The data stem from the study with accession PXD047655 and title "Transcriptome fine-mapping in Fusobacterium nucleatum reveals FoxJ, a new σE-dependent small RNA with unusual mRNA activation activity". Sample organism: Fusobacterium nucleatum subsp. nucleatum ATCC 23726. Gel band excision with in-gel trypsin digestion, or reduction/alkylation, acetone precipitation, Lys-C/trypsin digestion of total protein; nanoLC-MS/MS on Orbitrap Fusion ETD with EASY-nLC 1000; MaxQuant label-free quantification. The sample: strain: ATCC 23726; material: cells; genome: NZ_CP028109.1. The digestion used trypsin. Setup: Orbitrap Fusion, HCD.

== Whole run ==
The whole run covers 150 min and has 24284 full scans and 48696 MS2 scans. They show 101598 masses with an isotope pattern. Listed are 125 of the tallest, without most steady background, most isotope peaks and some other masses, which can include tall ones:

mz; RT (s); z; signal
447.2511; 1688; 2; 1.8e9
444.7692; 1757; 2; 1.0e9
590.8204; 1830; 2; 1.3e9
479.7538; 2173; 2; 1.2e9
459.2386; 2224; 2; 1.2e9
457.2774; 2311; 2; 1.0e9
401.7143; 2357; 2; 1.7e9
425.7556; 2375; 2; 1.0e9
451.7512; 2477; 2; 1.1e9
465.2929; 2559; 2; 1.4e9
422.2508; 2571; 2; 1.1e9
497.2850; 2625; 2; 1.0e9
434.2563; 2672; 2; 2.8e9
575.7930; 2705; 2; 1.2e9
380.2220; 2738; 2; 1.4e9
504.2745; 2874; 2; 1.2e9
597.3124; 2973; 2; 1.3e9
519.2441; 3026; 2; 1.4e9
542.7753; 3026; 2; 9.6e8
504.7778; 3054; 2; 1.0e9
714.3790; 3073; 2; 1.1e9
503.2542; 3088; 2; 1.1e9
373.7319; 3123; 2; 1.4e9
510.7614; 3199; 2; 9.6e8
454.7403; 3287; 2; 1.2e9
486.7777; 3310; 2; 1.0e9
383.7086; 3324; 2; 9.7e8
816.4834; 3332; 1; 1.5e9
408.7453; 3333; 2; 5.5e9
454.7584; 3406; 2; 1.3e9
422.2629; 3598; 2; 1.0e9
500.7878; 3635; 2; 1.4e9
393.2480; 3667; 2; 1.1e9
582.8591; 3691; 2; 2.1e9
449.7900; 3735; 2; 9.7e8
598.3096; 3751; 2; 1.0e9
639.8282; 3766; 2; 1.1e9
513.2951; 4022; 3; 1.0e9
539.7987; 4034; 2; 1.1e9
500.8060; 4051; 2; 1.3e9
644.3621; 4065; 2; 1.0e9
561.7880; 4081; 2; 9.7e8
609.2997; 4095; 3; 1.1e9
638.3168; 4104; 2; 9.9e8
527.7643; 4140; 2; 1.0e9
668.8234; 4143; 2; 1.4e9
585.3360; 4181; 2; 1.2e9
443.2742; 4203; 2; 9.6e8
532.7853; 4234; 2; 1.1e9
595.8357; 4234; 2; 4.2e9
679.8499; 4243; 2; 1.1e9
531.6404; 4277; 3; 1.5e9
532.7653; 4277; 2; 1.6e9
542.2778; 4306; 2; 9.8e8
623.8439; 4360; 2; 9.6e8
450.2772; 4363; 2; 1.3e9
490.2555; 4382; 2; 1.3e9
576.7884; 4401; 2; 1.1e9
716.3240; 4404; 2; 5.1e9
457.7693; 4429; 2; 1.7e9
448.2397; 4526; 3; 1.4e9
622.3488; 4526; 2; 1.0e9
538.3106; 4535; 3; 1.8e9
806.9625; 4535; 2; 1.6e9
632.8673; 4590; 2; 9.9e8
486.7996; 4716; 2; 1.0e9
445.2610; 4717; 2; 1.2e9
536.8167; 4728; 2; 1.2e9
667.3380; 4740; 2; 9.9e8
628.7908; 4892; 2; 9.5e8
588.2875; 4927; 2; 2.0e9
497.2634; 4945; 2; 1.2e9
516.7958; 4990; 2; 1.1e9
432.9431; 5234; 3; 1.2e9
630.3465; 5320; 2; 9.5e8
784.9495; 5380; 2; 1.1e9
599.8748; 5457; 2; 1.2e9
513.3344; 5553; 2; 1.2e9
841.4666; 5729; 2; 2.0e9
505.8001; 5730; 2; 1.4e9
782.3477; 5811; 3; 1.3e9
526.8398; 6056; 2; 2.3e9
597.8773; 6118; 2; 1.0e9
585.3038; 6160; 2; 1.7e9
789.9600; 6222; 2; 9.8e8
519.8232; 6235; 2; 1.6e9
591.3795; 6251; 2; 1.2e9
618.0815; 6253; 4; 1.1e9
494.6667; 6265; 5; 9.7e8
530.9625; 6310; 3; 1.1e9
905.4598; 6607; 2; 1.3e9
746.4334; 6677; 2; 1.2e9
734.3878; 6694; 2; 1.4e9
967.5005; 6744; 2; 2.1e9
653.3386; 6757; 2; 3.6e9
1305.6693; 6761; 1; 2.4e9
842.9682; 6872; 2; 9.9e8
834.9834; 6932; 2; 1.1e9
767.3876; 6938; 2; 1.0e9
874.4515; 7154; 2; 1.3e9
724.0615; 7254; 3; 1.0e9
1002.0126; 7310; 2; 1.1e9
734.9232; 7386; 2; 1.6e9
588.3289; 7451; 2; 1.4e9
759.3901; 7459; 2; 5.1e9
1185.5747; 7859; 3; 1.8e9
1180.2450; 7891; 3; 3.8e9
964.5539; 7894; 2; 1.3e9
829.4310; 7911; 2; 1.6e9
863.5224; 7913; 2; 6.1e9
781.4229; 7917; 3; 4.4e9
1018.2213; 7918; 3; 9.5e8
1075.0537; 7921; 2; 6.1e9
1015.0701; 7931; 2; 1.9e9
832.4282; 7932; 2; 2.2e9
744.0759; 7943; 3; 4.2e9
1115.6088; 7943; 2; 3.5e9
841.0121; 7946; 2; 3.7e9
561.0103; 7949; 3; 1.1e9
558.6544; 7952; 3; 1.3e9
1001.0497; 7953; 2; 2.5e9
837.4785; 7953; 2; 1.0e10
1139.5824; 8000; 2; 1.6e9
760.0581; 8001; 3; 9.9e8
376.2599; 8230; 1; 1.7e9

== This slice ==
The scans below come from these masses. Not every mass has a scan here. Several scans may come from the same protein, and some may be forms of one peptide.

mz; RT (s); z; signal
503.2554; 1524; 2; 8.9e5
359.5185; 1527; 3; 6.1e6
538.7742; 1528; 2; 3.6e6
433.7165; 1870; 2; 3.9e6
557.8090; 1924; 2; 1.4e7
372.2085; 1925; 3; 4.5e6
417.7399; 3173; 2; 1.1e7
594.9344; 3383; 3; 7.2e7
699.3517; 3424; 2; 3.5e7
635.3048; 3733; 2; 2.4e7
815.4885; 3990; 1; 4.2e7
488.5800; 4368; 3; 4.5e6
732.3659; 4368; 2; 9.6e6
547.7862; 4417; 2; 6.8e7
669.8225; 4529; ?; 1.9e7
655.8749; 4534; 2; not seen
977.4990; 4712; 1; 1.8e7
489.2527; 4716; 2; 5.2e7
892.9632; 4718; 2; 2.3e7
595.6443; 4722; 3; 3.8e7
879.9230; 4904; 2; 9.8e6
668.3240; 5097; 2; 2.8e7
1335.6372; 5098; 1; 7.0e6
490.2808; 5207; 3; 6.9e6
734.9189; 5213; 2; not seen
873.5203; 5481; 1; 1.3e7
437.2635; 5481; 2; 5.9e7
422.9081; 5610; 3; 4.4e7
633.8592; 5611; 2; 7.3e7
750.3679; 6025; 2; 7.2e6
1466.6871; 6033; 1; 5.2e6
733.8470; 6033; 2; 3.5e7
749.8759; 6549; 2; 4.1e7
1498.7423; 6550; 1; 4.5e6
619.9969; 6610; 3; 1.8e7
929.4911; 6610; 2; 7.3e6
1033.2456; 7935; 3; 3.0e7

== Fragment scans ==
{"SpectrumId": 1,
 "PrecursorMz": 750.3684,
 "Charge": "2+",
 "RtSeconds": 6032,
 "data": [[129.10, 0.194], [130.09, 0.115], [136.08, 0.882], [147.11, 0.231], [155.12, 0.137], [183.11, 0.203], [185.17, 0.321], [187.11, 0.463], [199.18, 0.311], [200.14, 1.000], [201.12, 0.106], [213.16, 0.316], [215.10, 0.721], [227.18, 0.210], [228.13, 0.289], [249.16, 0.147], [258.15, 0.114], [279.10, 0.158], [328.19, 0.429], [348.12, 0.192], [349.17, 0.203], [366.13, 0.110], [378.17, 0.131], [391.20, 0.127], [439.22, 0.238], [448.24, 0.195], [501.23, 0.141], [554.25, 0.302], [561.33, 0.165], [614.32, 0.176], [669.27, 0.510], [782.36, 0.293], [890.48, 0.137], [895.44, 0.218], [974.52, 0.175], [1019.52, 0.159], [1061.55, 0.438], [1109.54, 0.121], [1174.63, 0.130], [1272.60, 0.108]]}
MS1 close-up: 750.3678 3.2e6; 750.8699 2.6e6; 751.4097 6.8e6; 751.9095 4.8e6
Peak identities: y1 at 147.11, y3 at 439.22, y4 at 554.25, y5 at 669.27, y6 at 782.36, y7 at 895.44, y9 at 1109.54, y10 at 1272.60, b2 at 228.13, b3 at 391.20, y1-H2O at 129.10, y1-NH3 at 130.09, y2-H2O at 258.15, a2 at 200.14, internal VL-CO at 185.17, internal DV-CO at 187.11, internal LL-CO at 199.18, internal VL at 213.16, internal DV at 215.10, internal LL at 227.18, internal YD at 279.10, internal DVL at 328.19, internal YDV at 378.17, Y immonium at 136.08
Assignment: NLYDVLLN[+0.9840]DYEK - 0.99

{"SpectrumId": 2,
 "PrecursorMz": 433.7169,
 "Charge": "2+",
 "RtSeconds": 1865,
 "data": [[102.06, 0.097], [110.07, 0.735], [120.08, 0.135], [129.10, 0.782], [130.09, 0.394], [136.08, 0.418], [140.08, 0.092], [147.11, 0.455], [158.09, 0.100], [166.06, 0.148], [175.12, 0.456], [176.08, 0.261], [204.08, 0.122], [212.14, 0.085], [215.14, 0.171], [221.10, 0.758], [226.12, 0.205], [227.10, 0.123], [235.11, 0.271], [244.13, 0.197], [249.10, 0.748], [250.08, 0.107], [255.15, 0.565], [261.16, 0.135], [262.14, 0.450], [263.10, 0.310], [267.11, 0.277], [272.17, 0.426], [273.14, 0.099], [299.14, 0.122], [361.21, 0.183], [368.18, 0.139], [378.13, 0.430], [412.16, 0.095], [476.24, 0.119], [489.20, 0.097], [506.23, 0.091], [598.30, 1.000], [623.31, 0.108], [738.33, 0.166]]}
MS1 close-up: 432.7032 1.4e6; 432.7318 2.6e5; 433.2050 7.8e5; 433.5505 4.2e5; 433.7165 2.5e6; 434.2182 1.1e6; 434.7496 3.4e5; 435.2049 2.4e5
Peak identities: y1 at 147.11, y2 at 262.14, y3 at 361.21, y4 at 476.24, y5 at 623.31, y6 at 738.33, b2 at 244.13, b4 at 506.23, y1-H2O at 129.10, y1-NH3 at 130.09, b2-H2O at 226.12, b2-NH3 at 227.10, b4-NH3 at 489.20, internal DFD at 378.13, F immonium at 120.08
Assignment: KDFDVDK - 0.99

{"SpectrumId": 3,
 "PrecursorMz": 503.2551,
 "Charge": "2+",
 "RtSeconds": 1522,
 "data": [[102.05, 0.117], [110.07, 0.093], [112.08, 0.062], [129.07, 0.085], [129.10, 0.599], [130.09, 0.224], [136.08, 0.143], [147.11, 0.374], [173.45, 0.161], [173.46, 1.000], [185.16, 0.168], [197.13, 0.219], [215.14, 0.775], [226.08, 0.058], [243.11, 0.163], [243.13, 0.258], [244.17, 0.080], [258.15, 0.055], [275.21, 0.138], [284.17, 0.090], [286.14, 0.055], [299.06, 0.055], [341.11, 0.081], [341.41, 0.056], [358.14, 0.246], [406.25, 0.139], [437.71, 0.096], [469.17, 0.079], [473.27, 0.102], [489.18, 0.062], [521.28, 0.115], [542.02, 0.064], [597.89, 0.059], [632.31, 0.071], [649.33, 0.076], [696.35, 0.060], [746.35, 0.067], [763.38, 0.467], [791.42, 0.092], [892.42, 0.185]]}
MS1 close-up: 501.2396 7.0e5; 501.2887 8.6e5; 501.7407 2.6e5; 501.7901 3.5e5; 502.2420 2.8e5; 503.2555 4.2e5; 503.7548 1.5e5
Peak identities: y1 at 147.11, y2 at 275.21, y3 at 406.25, y4 at 521.28, y5 at 649.33, y6 at 763.38, y7 at 892.42, b2 at 243.13, y1-H2O at 129.10, y1-NH3 at 130.09, y5-NH3 at 632.31, y6-NH3 at 746.35, y7-H2O 2+ at 437.71, a2 at 215.14, internal NQ at 243.11, internal NQD at 358.14, internal NQDM at 489.18, E immonium at 102.05
Assignment: LENQDMKK - 0.99

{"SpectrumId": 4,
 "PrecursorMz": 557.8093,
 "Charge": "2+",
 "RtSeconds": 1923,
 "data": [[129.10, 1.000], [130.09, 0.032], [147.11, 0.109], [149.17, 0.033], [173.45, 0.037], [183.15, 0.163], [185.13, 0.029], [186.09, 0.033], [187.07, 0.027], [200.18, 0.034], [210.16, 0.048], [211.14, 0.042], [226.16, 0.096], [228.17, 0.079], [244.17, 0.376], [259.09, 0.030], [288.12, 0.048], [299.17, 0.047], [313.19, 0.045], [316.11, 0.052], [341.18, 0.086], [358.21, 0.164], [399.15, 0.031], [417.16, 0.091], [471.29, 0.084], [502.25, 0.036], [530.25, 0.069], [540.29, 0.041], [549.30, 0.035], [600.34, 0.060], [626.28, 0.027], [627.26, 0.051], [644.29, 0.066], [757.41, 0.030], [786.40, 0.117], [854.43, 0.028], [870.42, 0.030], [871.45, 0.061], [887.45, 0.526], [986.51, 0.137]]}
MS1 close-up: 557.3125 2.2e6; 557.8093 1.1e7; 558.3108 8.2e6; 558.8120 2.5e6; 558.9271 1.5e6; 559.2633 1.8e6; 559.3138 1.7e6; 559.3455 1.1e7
Peak identities: y1 at 147.11, y2 at 244.17, y3 at 358.21, y4 at 471.29, y5 at 600.34, y7 at 786.40, y8 at 887.45, y9 at 986.51, b2 at 228.17, b7 at 757.41, b8 at 871.45, y1-H2O at 129.10, y1-NH3 at 130.09, y2-H2O at 226.16, y3-NH3 at 341.18, y8-NH3 at 870.42, b2-H2O at 210.16, b2-NH3 at 211.14, b8-NH3 at 854.43, a2 at 200.18, precursor-NH3 2+ at 549.30, internal GE at 187.07, internal EE at 259.09, internal TGE at 288.12, internal GEE at 316.11, internal TGEE at 417.16
Assignment: KVTGEELNPK - 0.99

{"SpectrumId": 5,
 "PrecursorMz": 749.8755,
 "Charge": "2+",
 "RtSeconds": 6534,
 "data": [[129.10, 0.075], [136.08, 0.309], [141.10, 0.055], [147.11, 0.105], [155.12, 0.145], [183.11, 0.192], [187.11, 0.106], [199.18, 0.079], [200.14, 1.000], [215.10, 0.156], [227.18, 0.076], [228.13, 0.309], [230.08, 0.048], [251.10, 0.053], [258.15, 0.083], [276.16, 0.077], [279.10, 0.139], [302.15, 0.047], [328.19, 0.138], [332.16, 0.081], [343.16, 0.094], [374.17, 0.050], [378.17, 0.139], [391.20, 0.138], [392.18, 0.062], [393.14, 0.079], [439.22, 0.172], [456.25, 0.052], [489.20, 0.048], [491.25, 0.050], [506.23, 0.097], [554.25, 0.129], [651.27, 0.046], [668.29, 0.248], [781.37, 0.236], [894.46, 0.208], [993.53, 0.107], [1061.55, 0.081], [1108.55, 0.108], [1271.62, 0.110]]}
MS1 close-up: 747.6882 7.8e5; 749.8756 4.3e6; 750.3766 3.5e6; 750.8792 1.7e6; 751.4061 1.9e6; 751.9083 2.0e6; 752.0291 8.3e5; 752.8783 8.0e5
Relative to scan 1, this peptide measures about 0.99 Da lighter. Shared peaks include that scan's b2, b3, y1, y3 and y4. Shifted by that mass: scan 1's y5 to 668.29, y6 to 781.37, y7 to 894.46, y9 to 1108.55, y10 to 1271.62.
Peak identities: y1 at 147.11, y2 at 276.16, y3 at 439.22, y4 at 554.25, y5 at 668.29, y6 at 781.37, y7 at 894.46, y8 at 993.53, y9 at 1108.55, y10 at 1271.62, b2 at 228.13, b3 at 391.20, b4 at 506.23, y1-H2O at 129.10, y2-H2O at 258.15, y5-NH3 at 651.27, b3-NH3 at 374.17, b4-NH3 at 489.20, a2 at 200.14, internal DV-CO at 187.11, internal LL-CO at 199.18, internal DV at 215.10, internal LL at 227.18, internal ND at 230.08, internal YD-CO at 251.10, internal YD at 279.10, internal DVL at 328.19, internal LND at 343.16, internal YDV at 378.17, internal LYD at 392.18, internal NDY at 393.14, internal LLND at 456.25, internal LYDV at 491.25, Y immonium at 136.08
Assignment: NLYDVLLNDYEK - 0.99

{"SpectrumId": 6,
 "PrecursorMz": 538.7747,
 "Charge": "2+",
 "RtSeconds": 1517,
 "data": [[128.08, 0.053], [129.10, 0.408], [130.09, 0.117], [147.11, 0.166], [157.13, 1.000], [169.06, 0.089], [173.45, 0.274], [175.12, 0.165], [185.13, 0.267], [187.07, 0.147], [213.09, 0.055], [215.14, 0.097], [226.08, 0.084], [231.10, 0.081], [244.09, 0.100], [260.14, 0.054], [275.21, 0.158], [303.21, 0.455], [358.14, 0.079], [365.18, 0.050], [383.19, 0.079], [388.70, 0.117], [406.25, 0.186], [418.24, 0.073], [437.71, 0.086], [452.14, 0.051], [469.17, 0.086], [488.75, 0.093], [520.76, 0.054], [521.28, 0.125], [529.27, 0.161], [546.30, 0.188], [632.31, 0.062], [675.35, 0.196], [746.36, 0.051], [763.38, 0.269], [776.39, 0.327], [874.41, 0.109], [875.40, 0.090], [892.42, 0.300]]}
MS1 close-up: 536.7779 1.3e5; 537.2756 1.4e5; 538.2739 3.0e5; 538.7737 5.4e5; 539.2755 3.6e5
Against scan 3, the neutral mass is about 71.04 Da heavier. The peaks in common include that scan's y1, y2, y3, y4, y6 and y7.
Peak identities: y1 at 147.11, y2 at 275.21, y3 at 406.25, y4 at 521.28, y6 at 763.38, y7 at 892.42, b2 at 185.13, y1-H2O at 129.10, y1-NH3 at 130.09, y5-NH3 at 632.31, y6-NH3 at 746.36, y7-H2O at 874.41, y7-H2O 2+ at 437.71, a2 at 157.13, internal EN-H2O at 226.08, internal EN at 244.09, internal MK at 260.14, internal NQD at 358.14
Assignment: ALENQDMKK - 0.99
Another precursor seems to contribute: EGLTEQDKR/2 at m/z 538.27, with y1 at 175.12, b2 at 187.07, y2 at 303.21, y3 at 418.24, y4 at 546.30, y5 at 675.35, y6 at 776.39

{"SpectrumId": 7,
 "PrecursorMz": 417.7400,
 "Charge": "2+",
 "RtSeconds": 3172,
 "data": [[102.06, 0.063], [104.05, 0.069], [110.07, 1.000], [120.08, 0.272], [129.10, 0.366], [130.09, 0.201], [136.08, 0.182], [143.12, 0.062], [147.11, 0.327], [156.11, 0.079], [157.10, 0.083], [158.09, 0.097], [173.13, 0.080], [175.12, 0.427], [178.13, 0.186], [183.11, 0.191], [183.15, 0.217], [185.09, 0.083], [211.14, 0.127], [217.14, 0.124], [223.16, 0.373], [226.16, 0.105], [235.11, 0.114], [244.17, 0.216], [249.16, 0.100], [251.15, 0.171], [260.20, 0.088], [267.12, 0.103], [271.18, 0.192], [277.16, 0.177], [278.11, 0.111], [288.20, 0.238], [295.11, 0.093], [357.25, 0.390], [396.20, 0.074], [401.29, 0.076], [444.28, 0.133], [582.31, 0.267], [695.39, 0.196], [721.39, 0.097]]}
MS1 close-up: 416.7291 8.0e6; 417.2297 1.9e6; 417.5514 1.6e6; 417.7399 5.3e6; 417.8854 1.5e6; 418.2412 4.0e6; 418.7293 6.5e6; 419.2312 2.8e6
Peak identities: y1 at 147.11, y2 at 260.20, y3 at 357.25, y4 at 444.28, y6 at 721.39, y1-H2O at 129.10, y1-NH3 at 130.09, Y immonium at 136.08
Assignment: INYSPIK - 0.98

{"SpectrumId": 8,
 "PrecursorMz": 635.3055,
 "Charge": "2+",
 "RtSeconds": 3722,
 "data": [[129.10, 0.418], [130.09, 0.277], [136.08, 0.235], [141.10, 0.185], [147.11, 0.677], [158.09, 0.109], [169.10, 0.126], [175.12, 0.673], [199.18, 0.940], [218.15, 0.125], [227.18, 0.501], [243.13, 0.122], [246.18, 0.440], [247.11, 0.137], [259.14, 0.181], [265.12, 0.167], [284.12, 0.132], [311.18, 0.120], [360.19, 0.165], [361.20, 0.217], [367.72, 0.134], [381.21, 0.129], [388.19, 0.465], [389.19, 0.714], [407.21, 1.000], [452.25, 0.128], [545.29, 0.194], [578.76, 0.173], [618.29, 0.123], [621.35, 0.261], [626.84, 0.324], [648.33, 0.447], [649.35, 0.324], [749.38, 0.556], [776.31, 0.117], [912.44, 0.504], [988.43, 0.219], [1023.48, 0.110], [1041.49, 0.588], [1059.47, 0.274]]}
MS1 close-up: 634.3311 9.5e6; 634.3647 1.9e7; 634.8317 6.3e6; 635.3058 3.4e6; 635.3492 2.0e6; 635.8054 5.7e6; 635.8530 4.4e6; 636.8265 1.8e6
Peak identities: y1 at 147.11, y2 at 218.15, y3 at 381.21, y4 at 452.25, y8 at 988.43, y9 at 1059.47, y10 2+ at 578.76, y1-H2O at 129.10, y1-NH3 at 130.09, Y immonium at 136.08
Assignment: IPADEYEAYAK - 0.99
Another precursor seems to contribute: LLEYTGTVSER/2 at m/z 634.33, with y1 at 175.12, b2 at 227.18, y6 at 648.33, y7 at 749.38, y8 at 912.44, y9 at 1041.49

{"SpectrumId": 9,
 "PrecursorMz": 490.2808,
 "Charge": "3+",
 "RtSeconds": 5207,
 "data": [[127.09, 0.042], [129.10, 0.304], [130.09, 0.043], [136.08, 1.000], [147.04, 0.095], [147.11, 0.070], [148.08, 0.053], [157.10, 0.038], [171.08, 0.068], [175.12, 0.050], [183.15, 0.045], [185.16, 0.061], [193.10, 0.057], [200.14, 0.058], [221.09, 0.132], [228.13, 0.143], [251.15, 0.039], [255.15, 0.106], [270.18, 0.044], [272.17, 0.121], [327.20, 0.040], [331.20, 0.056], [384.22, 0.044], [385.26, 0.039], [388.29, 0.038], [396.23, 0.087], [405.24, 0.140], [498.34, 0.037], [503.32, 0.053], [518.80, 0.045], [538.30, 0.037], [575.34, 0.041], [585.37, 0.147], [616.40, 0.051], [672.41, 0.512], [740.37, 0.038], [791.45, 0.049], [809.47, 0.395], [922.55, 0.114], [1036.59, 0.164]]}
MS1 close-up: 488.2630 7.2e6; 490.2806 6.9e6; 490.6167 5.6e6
Peak identities: y1 at 175.12, y2 at 272.17, y3 at 385.26, y4 at 498.34, y5 at 585.37, y6 at 672.41, y7 at 809.47, y7 2+ at 405.24, y8 at 922.55, y9 at 1036.59, y9 2+ at 518.80, y10 2+ at 575.34, b2 at 221.09, y2-NH3 at 255.15, y7-H2O at 791.45, y7-H2O 2+ at 396.23, a2 at 193.10, internal GV-CO at 129.10, internal GV at 157.10, internal IN-CO at 200.14, internal IN at 228.13, internal LH at 251.15, internal GVI at 270.18, internal VIN at 327.20, internal GVIN at 384.22, Y immonium at 136.08
Assignment: YGVINLHSSLLPR - 0.99

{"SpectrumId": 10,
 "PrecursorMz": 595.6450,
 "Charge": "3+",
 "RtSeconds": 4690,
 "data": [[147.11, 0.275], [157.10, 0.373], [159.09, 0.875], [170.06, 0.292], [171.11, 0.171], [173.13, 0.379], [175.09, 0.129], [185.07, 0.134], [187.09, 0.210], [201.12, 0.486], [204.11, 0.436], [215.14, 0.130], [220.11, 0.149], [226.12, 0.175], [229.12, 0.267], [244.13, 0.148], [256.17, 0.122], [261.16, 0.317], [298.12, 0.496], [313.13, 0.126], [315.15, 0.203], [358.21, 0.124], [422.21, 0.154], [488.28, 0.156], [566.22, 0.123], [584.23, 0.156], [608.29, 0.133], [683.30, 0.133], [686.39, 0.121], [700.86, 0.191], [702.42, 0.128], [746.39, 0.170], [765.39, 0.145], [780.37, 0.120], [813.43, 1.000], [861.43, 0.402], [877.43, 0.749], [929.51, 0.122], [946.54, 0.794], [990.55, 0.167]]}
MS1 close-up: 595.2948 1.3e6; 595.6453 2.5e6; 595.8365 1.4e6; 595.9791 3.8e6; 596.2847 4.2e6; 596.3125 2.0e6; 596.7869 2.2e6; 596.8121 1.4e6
Peak identities: y1 at 147.11, y2 at 261.16, y4 at 488.28, y6 at 702.42, y8 at 946.54, y12 2+ at 700.86, y13 2+ at 765.39, b2 at 157.10, b3 at 256.17, y2-NH3 at 244.13, y8-NH3 at 929.51, internal PFTLNL at 686.39
Assignment: GVVETSEHPFTLNLNK - 0.99
Another precursor seems to contribute: WQPTAWAGM[+15.9949]K/2 at m/z 596.29, with b2 at 315.15, y4 at 422.21, y5 at 608.29, y7 at 780.37, y8 at 877.43

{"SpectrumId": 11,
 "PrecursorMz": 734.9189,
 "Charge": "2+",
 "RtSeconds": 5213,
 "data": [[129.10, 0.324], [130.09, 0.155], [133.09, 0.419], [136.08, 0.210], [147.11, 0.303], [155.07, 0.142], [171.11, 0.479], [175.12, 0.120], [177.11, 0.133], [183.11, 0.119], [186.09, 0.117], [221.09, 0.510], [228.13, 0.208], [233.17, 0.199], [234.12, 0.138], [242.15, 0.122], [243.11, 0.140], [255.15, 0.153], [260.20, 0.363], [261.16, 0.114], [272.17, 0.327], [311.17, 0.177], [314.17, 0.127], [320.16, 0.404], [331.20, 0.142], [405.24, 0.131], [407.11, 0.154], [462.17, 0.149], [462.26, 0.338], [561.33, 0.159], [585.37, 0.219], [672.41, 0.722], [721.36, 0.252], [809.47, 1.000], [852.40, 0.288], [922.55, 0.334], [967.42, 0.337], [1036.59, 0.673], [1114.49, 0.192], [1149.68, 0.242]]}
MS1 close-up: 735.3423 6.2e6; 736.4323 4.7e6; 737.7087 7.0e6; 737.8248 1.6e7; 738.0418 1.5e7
Same neutral mass as scan 9, at another charge and at about the same time. The peaks in common include scan 9's y1, y2, y5, y6, y7, y7 2+, y8 and y9.
Peak identities: y1 at 175.12, y2 at 272.17, y5 at 585.37, y6 at 672.41, y7 at 809.47, y7 2+ at 405.24, y8 at 922.55, y9 at 1036.59, y10 at 1149.68, b2 at 221.09, b3 at 320.16, y2-NH3 at 255.15, internal IN at 228.13, Y immonium at 136.08
Assignment: YGVINLHSSLLPR - 0.99
Another precursor seems to contribute: IGANFDMC[+57.0215]VSDIK/2 at m/z 735.34, with y1 at 147.11, b2 at 171.11, b3 at 242.15, y2 at 260.20, y4 at 462.26, y5 at 561.33, y6 at 721.36, y7 at 852.40, y8 at 967.42, y9 at 1114.49

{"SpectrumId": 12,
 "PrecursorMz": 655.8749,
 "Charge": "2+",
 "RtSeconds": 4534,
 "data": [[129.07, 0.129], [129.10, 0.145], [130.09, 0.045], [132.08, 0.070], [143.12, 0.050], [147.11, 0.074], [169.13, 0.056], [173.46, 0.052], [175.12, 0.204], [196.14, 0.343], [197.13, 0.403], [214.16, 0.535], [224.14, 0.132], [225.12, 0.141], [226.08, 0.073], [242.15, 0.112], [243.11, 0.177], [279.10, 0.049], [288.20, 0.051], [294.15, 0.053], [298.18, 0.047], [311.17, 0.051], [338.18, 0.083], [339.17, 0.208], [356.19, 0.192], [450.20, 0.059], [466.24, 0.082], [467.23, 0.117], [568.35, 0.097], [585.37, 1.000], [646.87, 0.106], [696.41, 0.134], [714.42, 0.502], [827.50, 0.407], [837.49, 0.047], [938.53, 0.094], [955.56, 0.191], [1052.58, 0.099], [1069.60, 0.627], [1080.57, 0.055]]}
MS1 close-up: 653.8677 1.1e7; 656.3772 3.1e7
Peak identities: y1 at 175.12, y2 at 288.20, y5 at 585.37, y6 at 714.42, y7 at 827.50, y8 at 955.56, y9 at 1069.60, b2 at 242.15, b3 at 356.19, y5-NH3 at 568.35, y6-H2O at 696.41, y8-NH3 at 938.53, y9-NH3 at 1052.58, b2-H2O at 224.14, b2-NH3 at 225.12, b3-H2O at 338.18, b3-NH3 at 339.17, b4-H2O at 466.24, b4-NH3 at 467.23, a2 at 214.16, precursor-H2O 2+ at 646.87, internal NQ at 243.11, internal PSL at 298.18
Assignment: QINQIEPSLIR - 0.99

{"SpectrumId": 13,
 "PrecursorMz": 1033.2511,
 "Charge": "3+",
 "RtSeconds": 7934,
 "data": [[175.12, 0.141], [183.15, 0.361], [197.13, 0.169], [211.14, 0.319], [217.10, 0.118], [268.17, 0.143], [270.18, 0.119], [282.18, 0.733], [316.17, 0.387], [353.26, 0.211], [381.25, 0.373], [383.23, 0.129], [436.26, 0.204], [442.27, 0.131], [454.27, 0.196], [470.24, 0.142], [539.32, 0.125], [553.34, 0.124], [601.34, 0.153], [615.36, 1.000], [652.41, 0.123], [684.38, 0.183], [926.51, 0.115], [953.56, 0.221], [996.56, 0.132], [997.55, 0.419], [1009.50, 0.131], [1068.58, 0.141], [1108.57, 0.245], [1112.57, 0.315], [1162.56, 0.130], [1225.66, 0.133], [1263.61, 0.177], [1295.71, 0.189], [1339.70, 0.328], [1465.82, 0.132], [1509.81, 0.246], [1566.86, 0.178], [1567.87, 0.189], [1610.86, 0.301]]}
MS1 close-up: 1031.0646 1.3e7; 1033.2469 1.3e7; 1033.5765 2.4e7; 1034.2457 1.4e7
Peak identities: -
Assignment: no reliable match

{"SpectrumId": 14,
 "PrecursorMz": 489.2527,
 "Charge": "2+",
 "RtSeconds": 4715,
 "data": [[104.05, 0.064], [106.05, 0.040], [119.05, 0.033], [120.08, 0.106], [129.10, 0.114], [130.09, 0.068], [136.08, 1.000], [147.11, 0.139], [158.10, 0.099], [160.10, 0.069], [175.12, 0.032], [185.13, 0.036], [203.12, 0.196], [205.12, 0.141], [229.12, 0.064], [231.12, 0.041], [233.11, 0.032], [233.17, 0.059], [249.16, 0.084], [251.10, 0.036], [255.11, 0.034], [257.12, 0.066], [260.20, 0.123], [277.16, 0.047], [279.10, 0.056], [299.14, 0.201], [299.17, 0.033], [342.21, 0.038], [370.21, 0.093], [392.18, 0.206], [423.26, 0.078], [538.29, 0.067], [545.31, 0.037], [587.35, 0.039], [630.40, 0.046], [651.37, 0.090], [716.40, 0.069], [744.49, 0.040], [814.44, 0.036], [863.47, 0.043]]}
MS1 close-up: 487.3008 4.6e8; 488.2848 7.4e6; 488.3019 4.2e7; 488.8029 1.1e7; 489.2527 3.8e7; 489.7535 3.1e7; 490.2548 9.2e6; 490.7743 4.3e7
Peak identities: y1 at 147.11, y2 at 260.20, y3 at 423.26, y4 at 538.29, y5 at 651.37, y6 at 814.44, y1-H2O at 129.10, y1-NH3 at 130.09, a2 at 299.14, internal ID at 229.12, internal YI-CO at 249.16, internal DY-CO at 251.10, internal YI at 277.16, internal DY at 279.10, internal YID at 392.18, Y immonium at 136.08
Assignment: YYIDYLK - 0.99

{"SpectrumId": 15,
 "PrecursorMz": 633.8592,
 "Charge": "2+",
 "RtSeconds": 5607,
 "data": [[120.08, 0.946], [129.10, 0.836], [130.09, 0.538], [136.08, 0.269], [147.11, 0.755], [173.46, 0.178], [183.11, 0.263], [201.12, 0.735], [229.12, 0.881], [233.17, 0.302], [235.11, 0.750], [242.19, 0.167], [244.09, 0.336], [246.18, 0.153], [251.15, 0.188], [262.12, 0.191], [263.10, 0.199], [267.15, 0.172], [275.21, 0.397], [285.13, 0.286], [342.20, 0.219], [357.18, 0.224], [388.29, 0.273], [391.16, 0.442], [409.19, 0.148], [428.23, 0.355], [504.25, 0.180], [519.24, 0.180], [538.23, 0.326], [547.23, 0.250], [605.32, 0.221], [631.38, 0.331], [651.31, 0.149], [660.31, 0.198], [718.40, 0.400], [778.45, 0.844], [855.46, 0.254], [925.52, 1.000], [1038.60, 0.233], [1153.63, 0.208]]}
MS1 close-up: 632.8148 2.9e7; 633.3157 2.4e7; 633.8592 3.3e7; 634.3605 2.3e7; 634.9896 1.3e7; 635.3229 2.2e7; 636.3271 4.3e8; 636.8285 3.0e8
Peak identities: y1 at 147.11, y2 at 275.21, y3 at 388.29, y5 at 631.38, y6 at 778.45, y7 at 925.52, y8 at 1038.60, y9 at 1153.63, b2 at 229.12, b3 at 342.20, y1-H2O at 129.10, y1-NH3 at 130.09, a2 at 201.12, internal LK at 242.19, internal NE at 244.09, internal FN at 262.12, internal NEL at 357.18, internal FNE at 391.16, internal FFN at 409.19, internal FNEL at 504.25, internal FFNE at 538.23, F immonium at 120.08
Assignment: LDIFFNELKK - 0.99

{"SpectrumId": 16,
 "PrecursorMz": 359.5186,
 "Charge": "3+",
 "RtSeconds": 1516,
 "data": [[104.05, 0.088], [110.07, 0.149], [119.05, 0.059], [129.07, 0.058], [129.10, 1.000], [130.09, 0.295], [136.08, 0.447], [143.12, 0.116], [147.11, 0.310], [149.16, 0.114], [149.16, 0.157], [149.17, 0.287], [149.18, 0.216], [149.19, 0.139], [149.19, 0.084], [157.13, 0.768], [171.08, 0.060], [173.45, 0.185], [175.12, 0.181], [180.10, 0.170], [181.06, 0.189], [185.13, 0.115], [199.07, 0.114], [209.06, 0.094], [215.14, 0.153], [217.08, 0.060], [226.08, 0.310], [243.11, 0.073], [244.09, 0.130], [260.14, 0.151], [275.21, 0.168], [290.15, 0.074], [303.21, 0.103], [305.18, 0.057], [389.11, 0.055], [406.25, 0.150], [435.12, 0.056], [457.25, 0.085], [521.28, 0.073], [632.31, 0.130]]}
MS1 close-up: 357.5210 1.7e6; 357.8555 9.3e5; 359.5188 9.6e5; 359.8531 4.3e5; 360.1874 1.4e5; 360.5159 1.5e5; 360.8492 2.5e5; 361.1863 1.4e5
Same neutral mass as scan 6, in a different charge state and at about the same time. The peaks in common include scan 6's b2, y1, y2, y3 and y4.
Peak identities: y1 at 147.11, y2 at 275.21, y3 at 406.25, y4 at 521.28, b2 at 185.13, y1-H2O at 129.10, y1-NH3 at 130.09, y5-NH3 at 632.31, a2 at 157.13, M immonium at 104.05
Assignment: ALENQDMKK - 0.99

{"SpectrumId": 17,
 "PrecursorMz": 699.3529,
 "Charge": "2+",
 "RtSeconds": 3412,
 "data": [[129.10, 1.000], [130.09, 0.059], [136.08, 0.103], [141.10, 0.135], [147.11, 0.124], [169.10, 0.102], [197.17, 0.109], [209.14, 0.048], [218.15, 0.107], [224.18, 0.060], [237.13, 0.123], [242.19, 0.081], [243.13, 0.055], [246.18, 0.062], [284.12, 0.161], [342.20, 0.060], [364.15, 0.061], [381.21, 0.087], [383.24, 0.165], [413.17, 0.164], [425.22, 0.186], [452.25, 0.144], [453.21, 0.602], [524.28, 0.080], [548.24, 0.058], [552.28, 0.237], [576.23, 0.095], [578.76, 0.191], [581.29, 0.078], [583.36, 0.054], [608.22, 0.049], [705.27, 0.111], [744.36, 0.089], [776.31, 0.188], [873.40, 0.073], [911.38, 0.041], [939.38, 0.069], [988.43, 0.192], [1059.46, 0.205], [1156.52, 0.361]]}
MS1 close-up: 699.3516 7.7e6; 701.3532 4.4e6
Relative to scan 8, the neutral mass is about 128.09 Da heavier. The peaks in common include that scan's y1, y2, y3, y4, y8, y9 and y10 2+.
Peak identities: y1 at 147.11, y2 at 218.15, y3 at 381.21, y4 at 452.25, y5 at 581.29, y6 at 744.36, y7 at 873.40, y8 at 988.43, y9 at 1059.46, y10 at 1156.52, y10 2+ at 578.76, b2 at 242.19, y1-H2O at 129.10, y1-NH3 at 130.09, b2-H2O at 224.18, internal PAD at 284.12, internal YEA at 364.15, internal PADE at 413.17, internal PADEY at 576.23, internal PADEYE at 705.27, Y immonium at 136.08
Assignment: KIPADEYEAYAK - 0.99

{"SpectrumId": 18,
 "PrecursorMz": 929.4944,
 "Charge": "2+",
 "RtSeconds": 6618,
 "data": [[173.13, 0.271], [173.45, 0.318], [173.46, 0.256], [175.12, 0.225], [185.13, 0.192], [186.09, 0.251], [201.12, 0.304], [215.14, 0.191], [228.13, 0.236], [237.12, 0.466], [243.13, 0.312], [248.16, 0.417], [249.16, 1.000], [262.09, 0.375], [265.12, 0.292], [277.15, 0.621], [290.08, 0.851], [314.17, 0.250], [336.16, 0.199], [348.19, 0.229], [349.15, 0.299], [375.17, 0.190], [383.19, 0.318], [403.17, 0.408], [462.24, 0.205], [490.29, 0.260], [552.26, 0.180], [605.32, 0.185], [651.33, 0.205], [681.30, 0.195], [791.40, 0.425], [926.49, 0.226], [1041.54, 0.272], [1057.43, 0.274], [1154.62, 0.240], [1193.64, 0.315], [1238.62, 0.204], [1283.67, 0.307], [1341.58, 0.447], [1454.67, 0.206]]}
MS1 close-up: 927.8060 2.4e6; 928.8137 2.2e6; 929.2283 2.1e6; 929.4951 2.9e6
Peak identities: y2 at 248.16, y4 at 490.29, y5 at 605.32, y6 at 791.40, y8 at 1041.54, y9 at 1154.62, y10 at 1283.67, b2 at 277.15, b3 at 348.19, b4 at 462.24, a2 at 249.16, internal YAN at 349.15, internal LHWD at 552.26
Assignment: IYANLELLHWDLETK - 0.99

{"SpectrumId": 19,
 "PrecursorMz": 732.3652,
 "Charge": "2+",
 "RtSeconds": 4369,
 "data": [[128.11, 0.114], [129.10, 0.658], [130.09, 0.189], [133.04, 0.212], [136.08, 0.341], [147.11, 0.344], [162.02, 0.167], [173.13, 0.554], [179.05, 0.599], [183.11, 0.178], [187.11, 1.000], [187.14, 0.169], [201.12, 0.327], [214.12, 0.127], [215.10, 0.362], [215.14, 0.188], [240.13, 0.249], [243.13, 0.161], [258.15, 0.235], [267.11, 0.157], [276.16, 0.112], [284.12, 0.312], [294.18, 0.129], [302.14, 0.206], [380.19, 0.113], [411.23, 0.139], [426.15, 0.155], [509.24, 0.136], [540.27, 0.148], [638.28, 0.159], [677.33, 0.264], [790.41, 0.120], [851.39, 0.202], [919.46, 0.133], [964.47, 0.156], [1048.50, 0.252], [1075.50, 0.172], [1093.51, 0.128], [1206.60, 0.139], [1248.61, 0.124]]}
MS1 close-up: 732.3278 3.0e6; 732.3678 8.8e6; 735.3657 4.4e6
Peak identities: y1 at 147.11, y2 at 276.16, y7 at 851.39, y8 at 964.47, y9 at 1093.51, y10 at 1206.60, b2 at 258.15, b9 at 1075.50, y1-H2O at 129.10, y1-NH3 at 130.09, b2-H2O at 240.13
Assignment: KEIELSMEDIEK - 0.90
Another precursor seems to contribute: DVSIEEIHEYTK/2 at m/z 731.86, with b2 at 215.10, b3 at 302.14, y3 at 411.23, y4 at 540.27, y5 at 677.33, y6 at 790.41, y7 at 919.46, y8 at 1048.50, y10 at 1248.61

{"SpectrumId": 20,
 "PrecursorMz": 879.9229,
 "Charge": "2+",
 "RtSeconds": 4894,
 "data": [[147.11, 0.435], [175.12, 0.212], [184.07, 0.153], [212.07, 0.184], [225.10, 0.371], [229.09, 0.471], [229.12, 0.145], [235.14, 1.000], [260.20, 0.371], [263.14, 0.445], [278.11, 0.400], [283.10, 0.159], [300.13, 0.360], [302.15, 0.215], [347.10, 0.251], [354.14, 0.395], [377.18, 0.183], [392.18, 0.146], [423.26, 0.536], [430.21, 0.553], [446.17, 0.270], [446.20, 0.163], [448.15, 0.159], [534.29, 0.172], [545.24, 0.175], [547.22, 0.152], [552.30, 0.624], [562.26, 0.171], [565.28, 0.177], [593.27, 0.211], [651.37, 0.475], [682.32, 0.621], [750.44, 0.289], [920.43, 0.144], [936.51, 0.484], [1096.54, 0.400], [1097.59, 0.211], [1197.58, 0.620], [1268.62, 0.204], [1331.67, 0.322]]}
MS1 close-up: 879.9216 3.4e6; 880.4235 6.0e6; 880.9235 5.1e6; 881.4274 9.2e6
Peak identities: y1 at 147.11, y2 at 260.20, y3 at 423.26, y4 at 552.30, y5 at 651.37, y6 at 750.44, y8 at 936.51, y9 at 1096.54, y10 at 1197.58, y11 at 1268.62, b2 at 263.14, b3 at 377.18, b5 at 562.26, y4-H2O at 534.29, b5-NH3 at 545.24, a2 at 235.14, internal NN at 229.09, internal EV at 229.12, internal YN at 278.11, internal NNA at 300.13, internal C[+57.0215]GE at 347.10, internal VEY at 392.18, internal C[+57.0215]GEV at 446.17, internal TC[+57.0215]GE at 448.15
Assignment: VYNNATC[+57.0215]GEVVEYLK - 0.99

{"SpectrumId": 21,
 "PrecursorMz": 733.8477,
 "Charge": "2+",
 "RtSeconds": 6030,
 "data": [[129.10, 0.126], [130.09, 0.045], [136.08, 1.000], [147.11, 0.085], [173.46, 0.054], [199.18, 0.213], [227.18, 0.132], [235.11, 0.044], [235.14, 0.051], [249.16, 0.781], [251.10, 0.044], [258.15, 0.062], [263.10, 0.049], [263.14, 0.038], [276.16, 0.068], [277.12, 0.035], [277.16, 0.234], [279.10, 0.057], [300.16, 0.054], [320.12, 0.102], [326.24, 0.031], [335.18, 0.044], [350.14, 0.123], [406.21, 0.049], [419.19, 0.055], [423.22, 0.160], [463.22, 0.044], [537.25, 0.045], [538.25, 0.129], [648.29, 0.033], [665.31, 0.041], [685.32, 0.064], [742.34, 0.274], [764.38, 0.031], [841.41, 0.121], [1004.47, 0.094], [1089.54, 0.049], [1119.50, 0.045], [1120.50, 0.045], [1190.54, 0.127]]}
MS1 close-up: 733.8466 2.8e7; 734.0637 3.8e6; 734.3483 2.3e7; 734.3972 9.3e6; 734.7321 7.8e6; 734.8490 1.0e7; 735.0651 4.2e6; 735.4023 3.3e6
Peak identities: y1 at 147.11, y2 at 276.16, y3 at 423.22, y4 at 538.25, y5 at 685.32, y6 at 742.34, y7 at 841.41, y8 at 1004.47, y9 at 1119.50, y10 at 1190.54, b2 at 277.16, b4 at 463.22, y1-H2O at 129.10, y1-NH3 at 130.09, y2-H2O at 258.15, a2 at 249.16, internal FD-CO at 235.11, internal YV-CO at 235.14, internal DY-CO at 251.10, internal FD at 263.10, internal YV at 263.14, internal FE at 277.12, internal DY at 279.10, internal LAD at 300.16, internal GFD at 320.12, internal ADY at 350.14, internal VGFD at 419.19, Y immonium at 136.08, y9 isotope at 1120.50
Assignment: YLADYVGFDFEK - 0.99
Another precursor seems to contribute: LIVVNSLKDEPDIVQMAGMK/3 at m/z 734.06, with b2 at 227.18, b3 at 326.24, y3 at 335.18, y4 at 406.21, y5 at 537.25, y6 at 665.31, y7 at 764.38, y10 at 1089.54

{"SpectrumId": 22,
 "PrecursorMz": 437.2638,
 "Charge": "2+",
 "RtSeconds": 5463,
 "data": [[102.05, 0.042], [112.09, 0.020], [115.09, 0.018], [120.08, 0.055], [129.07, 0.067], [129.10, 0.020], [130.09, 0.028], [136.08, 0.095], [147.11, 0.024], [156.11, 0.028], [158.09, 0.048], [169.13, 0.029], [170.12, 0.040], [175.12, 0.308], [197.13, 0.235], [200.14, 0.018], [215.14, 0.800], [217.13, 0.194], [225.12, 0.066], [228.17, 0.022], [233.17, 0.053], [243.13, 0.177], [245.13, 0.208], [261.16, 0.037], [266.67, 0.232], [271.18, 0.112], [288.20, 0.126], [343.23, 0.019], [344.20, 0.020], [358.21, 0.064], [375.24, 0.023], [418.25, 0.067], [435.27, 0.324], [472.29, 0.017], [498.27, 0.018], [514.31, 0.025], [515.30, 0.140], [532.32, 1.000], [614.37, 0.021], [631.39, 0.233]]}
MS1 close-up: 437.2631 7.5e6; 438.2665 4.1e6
Peak identities: y1 at 175.12, y2 at 288.20, y3 at 435.27, y4 at 532.32, y4 2+ at 266.67, y5 at 631.39, b2 at 243.13, y1-NH3 at 158.09, y2-NH3 at 271.18, y3-NH3 at 418.25, y4-H2O at 514.31, y4-NH3 at 515.30, y5-NH3 at 614.37, b2-H2O at 225.12, a1 at 102.05, a2 at 215.14, internal VP-CO at 169.13, internal VP at 197.13, internal PF-CO at 217.13, internal FL-CO at 233.17, internal PF at 245.13, internal FL at 261.16, internal VPF at 344.20, internal PFL at 358.21, R-NH3 immonium at 112.09, F immonium at 120.08
Assignment: EIVPFLR - 0.99

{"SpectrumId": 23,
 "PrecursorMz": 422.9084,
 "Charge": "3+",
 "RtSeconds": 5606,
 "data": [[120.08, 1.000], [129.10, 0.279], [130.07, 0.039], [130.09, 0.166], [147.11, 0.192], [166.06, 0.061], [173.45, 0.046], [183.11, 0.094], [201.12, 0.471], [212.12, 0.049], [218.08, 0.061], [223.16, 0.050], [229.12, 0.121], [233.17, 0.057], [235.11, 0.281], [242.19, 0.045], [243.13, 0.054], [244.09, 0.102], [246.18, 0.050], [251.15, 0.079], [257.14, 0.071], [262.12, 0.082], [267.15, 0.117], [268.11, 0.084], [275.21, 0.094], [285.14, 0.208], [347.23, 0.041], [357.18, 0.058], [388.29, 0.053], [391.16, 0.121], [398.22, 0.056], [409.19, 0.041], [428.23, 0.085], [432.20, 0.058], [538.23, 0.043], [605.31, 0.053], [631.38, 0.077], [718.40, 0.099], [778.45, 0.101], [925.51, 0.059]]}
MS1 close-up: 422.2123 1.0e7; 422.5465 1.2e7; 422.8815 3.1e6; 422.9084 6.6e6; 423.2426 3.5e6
The same neutral mass as scan 15, in a different charge state and at about the same time. The peaks in common include scan 15's b2, y1, y2, y3, y5, y6 and y7.
Peak identities: y1 at 147.11, y2 at 275.21, y3 at 388.29, y5 at 631.38, y6 at 778.45, y7 at 925.51, b2 at 229.12, y1-H2O at 129.10, y1-NH3 at 130.09, a2 at 201.12, internal LK at 242.19, internal EL at 243.13, internal NE at 244.09, internal FN at 262.12, internal NEL at 357.18, internal FNE at 391.16, internal FFN at 409.19, internal FFNE at 538.23, F immonium at 120.08
Assignment: LDIFFNELKK - 0.99

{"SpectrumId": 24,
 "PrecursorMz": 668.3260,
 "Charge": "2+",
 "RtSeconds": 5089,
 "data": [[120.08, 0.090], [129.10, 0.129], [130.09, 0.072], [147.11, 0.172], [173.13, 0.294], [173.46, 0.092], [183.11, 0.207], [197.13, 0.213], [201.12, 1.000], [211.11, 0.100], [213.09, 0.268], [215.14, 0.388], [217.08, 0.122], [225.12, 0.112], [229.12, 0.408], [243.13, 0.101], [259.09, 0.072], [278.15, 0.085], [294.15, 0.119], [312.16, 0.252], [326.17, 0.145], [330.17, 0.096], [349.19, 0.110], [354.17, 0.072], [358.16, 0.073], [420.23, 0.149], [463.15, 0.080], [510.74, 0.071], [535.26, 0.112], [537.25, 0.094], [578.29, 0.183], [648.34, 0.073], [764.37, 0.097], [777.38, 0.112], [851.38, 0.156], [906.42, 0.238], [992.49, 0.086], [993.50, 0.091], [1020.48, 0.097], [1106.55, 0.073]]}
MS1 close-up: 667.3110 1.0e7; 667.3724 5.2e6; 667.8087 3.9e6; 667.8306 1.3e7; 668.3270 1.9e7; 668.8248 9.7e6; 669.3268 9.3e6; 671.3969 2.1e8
Peak identities: y1 at 147.11, y7 at 851.38, b2 at 243.13, y1-H2O at 129.10, y1-NH3 at 130.09, b2-H2O at 225.12, b3-H2O at 354.17, a2 at 215.14
Assignment: EIELSMEDIEK - 0.90

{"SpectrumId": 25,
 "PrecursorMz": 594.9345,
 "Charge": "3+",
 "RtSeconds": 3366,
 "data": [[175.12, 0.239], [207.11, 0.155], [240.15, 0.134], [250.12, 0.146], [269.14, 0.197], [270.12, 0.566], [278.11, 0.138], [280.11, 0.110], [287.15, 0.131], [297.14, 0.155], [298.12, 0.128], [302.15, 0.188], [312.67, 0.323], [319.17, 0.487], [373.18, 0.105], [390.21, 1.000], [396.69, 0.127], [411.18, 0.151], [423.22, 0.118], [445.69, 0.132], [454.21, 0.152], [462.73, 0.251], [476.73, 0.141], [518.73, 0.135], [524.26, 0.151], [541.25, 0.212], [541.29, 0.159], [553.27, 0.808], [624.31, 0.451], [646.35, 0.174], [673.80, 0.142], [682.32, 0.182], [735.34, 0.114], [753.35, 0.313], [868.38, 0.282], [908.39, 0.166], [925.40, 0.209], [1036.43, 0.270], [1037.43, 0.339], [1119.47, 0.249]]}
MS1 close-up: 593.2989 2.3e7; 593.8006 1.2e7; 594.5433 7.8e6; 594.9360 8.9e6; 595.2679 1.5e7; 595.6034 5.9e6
Peak identities: -
Assignment: unassigned

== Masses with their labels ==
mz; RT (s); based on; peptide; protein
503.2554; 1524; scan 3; LENQDMKK; taq
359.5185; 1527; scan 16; ALENQDMKK; taq
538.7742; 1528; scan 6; ALENQDMKK; taq
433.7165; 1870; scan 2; KDFDVDK; taq
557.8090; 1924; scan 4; KVTGEELNPK; taq
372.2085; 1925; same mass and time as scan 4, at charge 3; KVTGEELNPK; taq
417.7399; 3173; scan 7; INYSPIK; fmt
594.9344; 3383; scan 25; unknown; -
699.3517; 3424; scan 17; KIPADEYEAYAK; taq
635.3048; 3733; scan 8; IPADEYEAYAK; taq
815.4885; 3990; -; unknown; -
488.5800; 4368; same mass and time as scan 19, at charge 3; KEIELSMEDIEK; taq
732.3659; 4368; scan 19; KEIELSMEDIEK; taq
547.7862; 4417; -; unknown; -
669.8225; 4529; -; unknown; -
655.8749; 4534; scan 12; QINQIEPSLIR; taq
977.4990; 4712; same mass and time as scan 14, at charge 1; YYIDYLK; taq
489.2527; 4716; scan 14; YYIDYLK; taq
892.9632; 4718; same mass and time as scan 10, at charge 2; GVVETSEHPFTLNLNK; taq
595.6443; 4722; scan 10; GVVETSEHPFTLNLNK; taq
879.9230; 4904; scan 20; VYNNATC[+57.0215]GEVVEYLK; fmt
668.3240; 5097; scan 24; EIELSMEDIEK; taq
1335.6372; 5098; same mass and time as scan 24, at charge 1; EIELSMEDIEK; taq
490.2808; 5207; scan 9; YGVINLHSSLLPR; fmt
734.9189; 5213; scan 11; YGVINLHSSLLPR; fmt
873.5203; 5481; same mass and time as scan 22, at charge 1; EIVPFLR; taq
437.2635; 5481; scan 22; EIVPFLR; taq
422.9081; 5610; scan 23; LDIFFNELKK; taq
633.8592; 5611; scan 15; LDIFFNELKK; taq
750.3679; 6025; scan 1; NLYDVLLN[+0.9840]DYEK; taq
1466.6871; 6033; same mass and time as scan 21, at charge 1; YLADYVGFDFEK; taq
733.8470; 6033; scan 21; YLADYVGFDFEK; taq
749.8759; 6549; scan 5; NLYDVLLNDYEK; taq
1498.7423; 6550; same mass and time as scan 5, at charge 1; NLYDVLLNDYEK; taq
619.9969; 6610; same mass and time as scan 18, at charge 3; IYANLELLHWDLETK; taq
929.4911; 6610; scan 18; IYANLELLHWDLETK; taq
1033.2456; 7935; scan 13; unknown; -

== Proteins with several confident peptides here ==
- Scans 1, 2, 3, 4, 5, 6, 8, 10, 12, 14, 15, 16, 17, 18, 19, 21, 22, 23 and 24: 16 peptides of Metal-dependent carboxypeptidase (taq, D5RE17). These scans cover residues 15-29, 78-89, 92-103, 148-159, 166-182, 212-239, 334-344, 432-447 and 471-487 of its 496 residues.
- Scans 7, 9, 11 and 20: 3 peptides of Methionyl-tRNA formyltransferase (fmt, Q8RDM3). These scans cover residues 42-48, 100-112 and 252-266 of its 310 residues.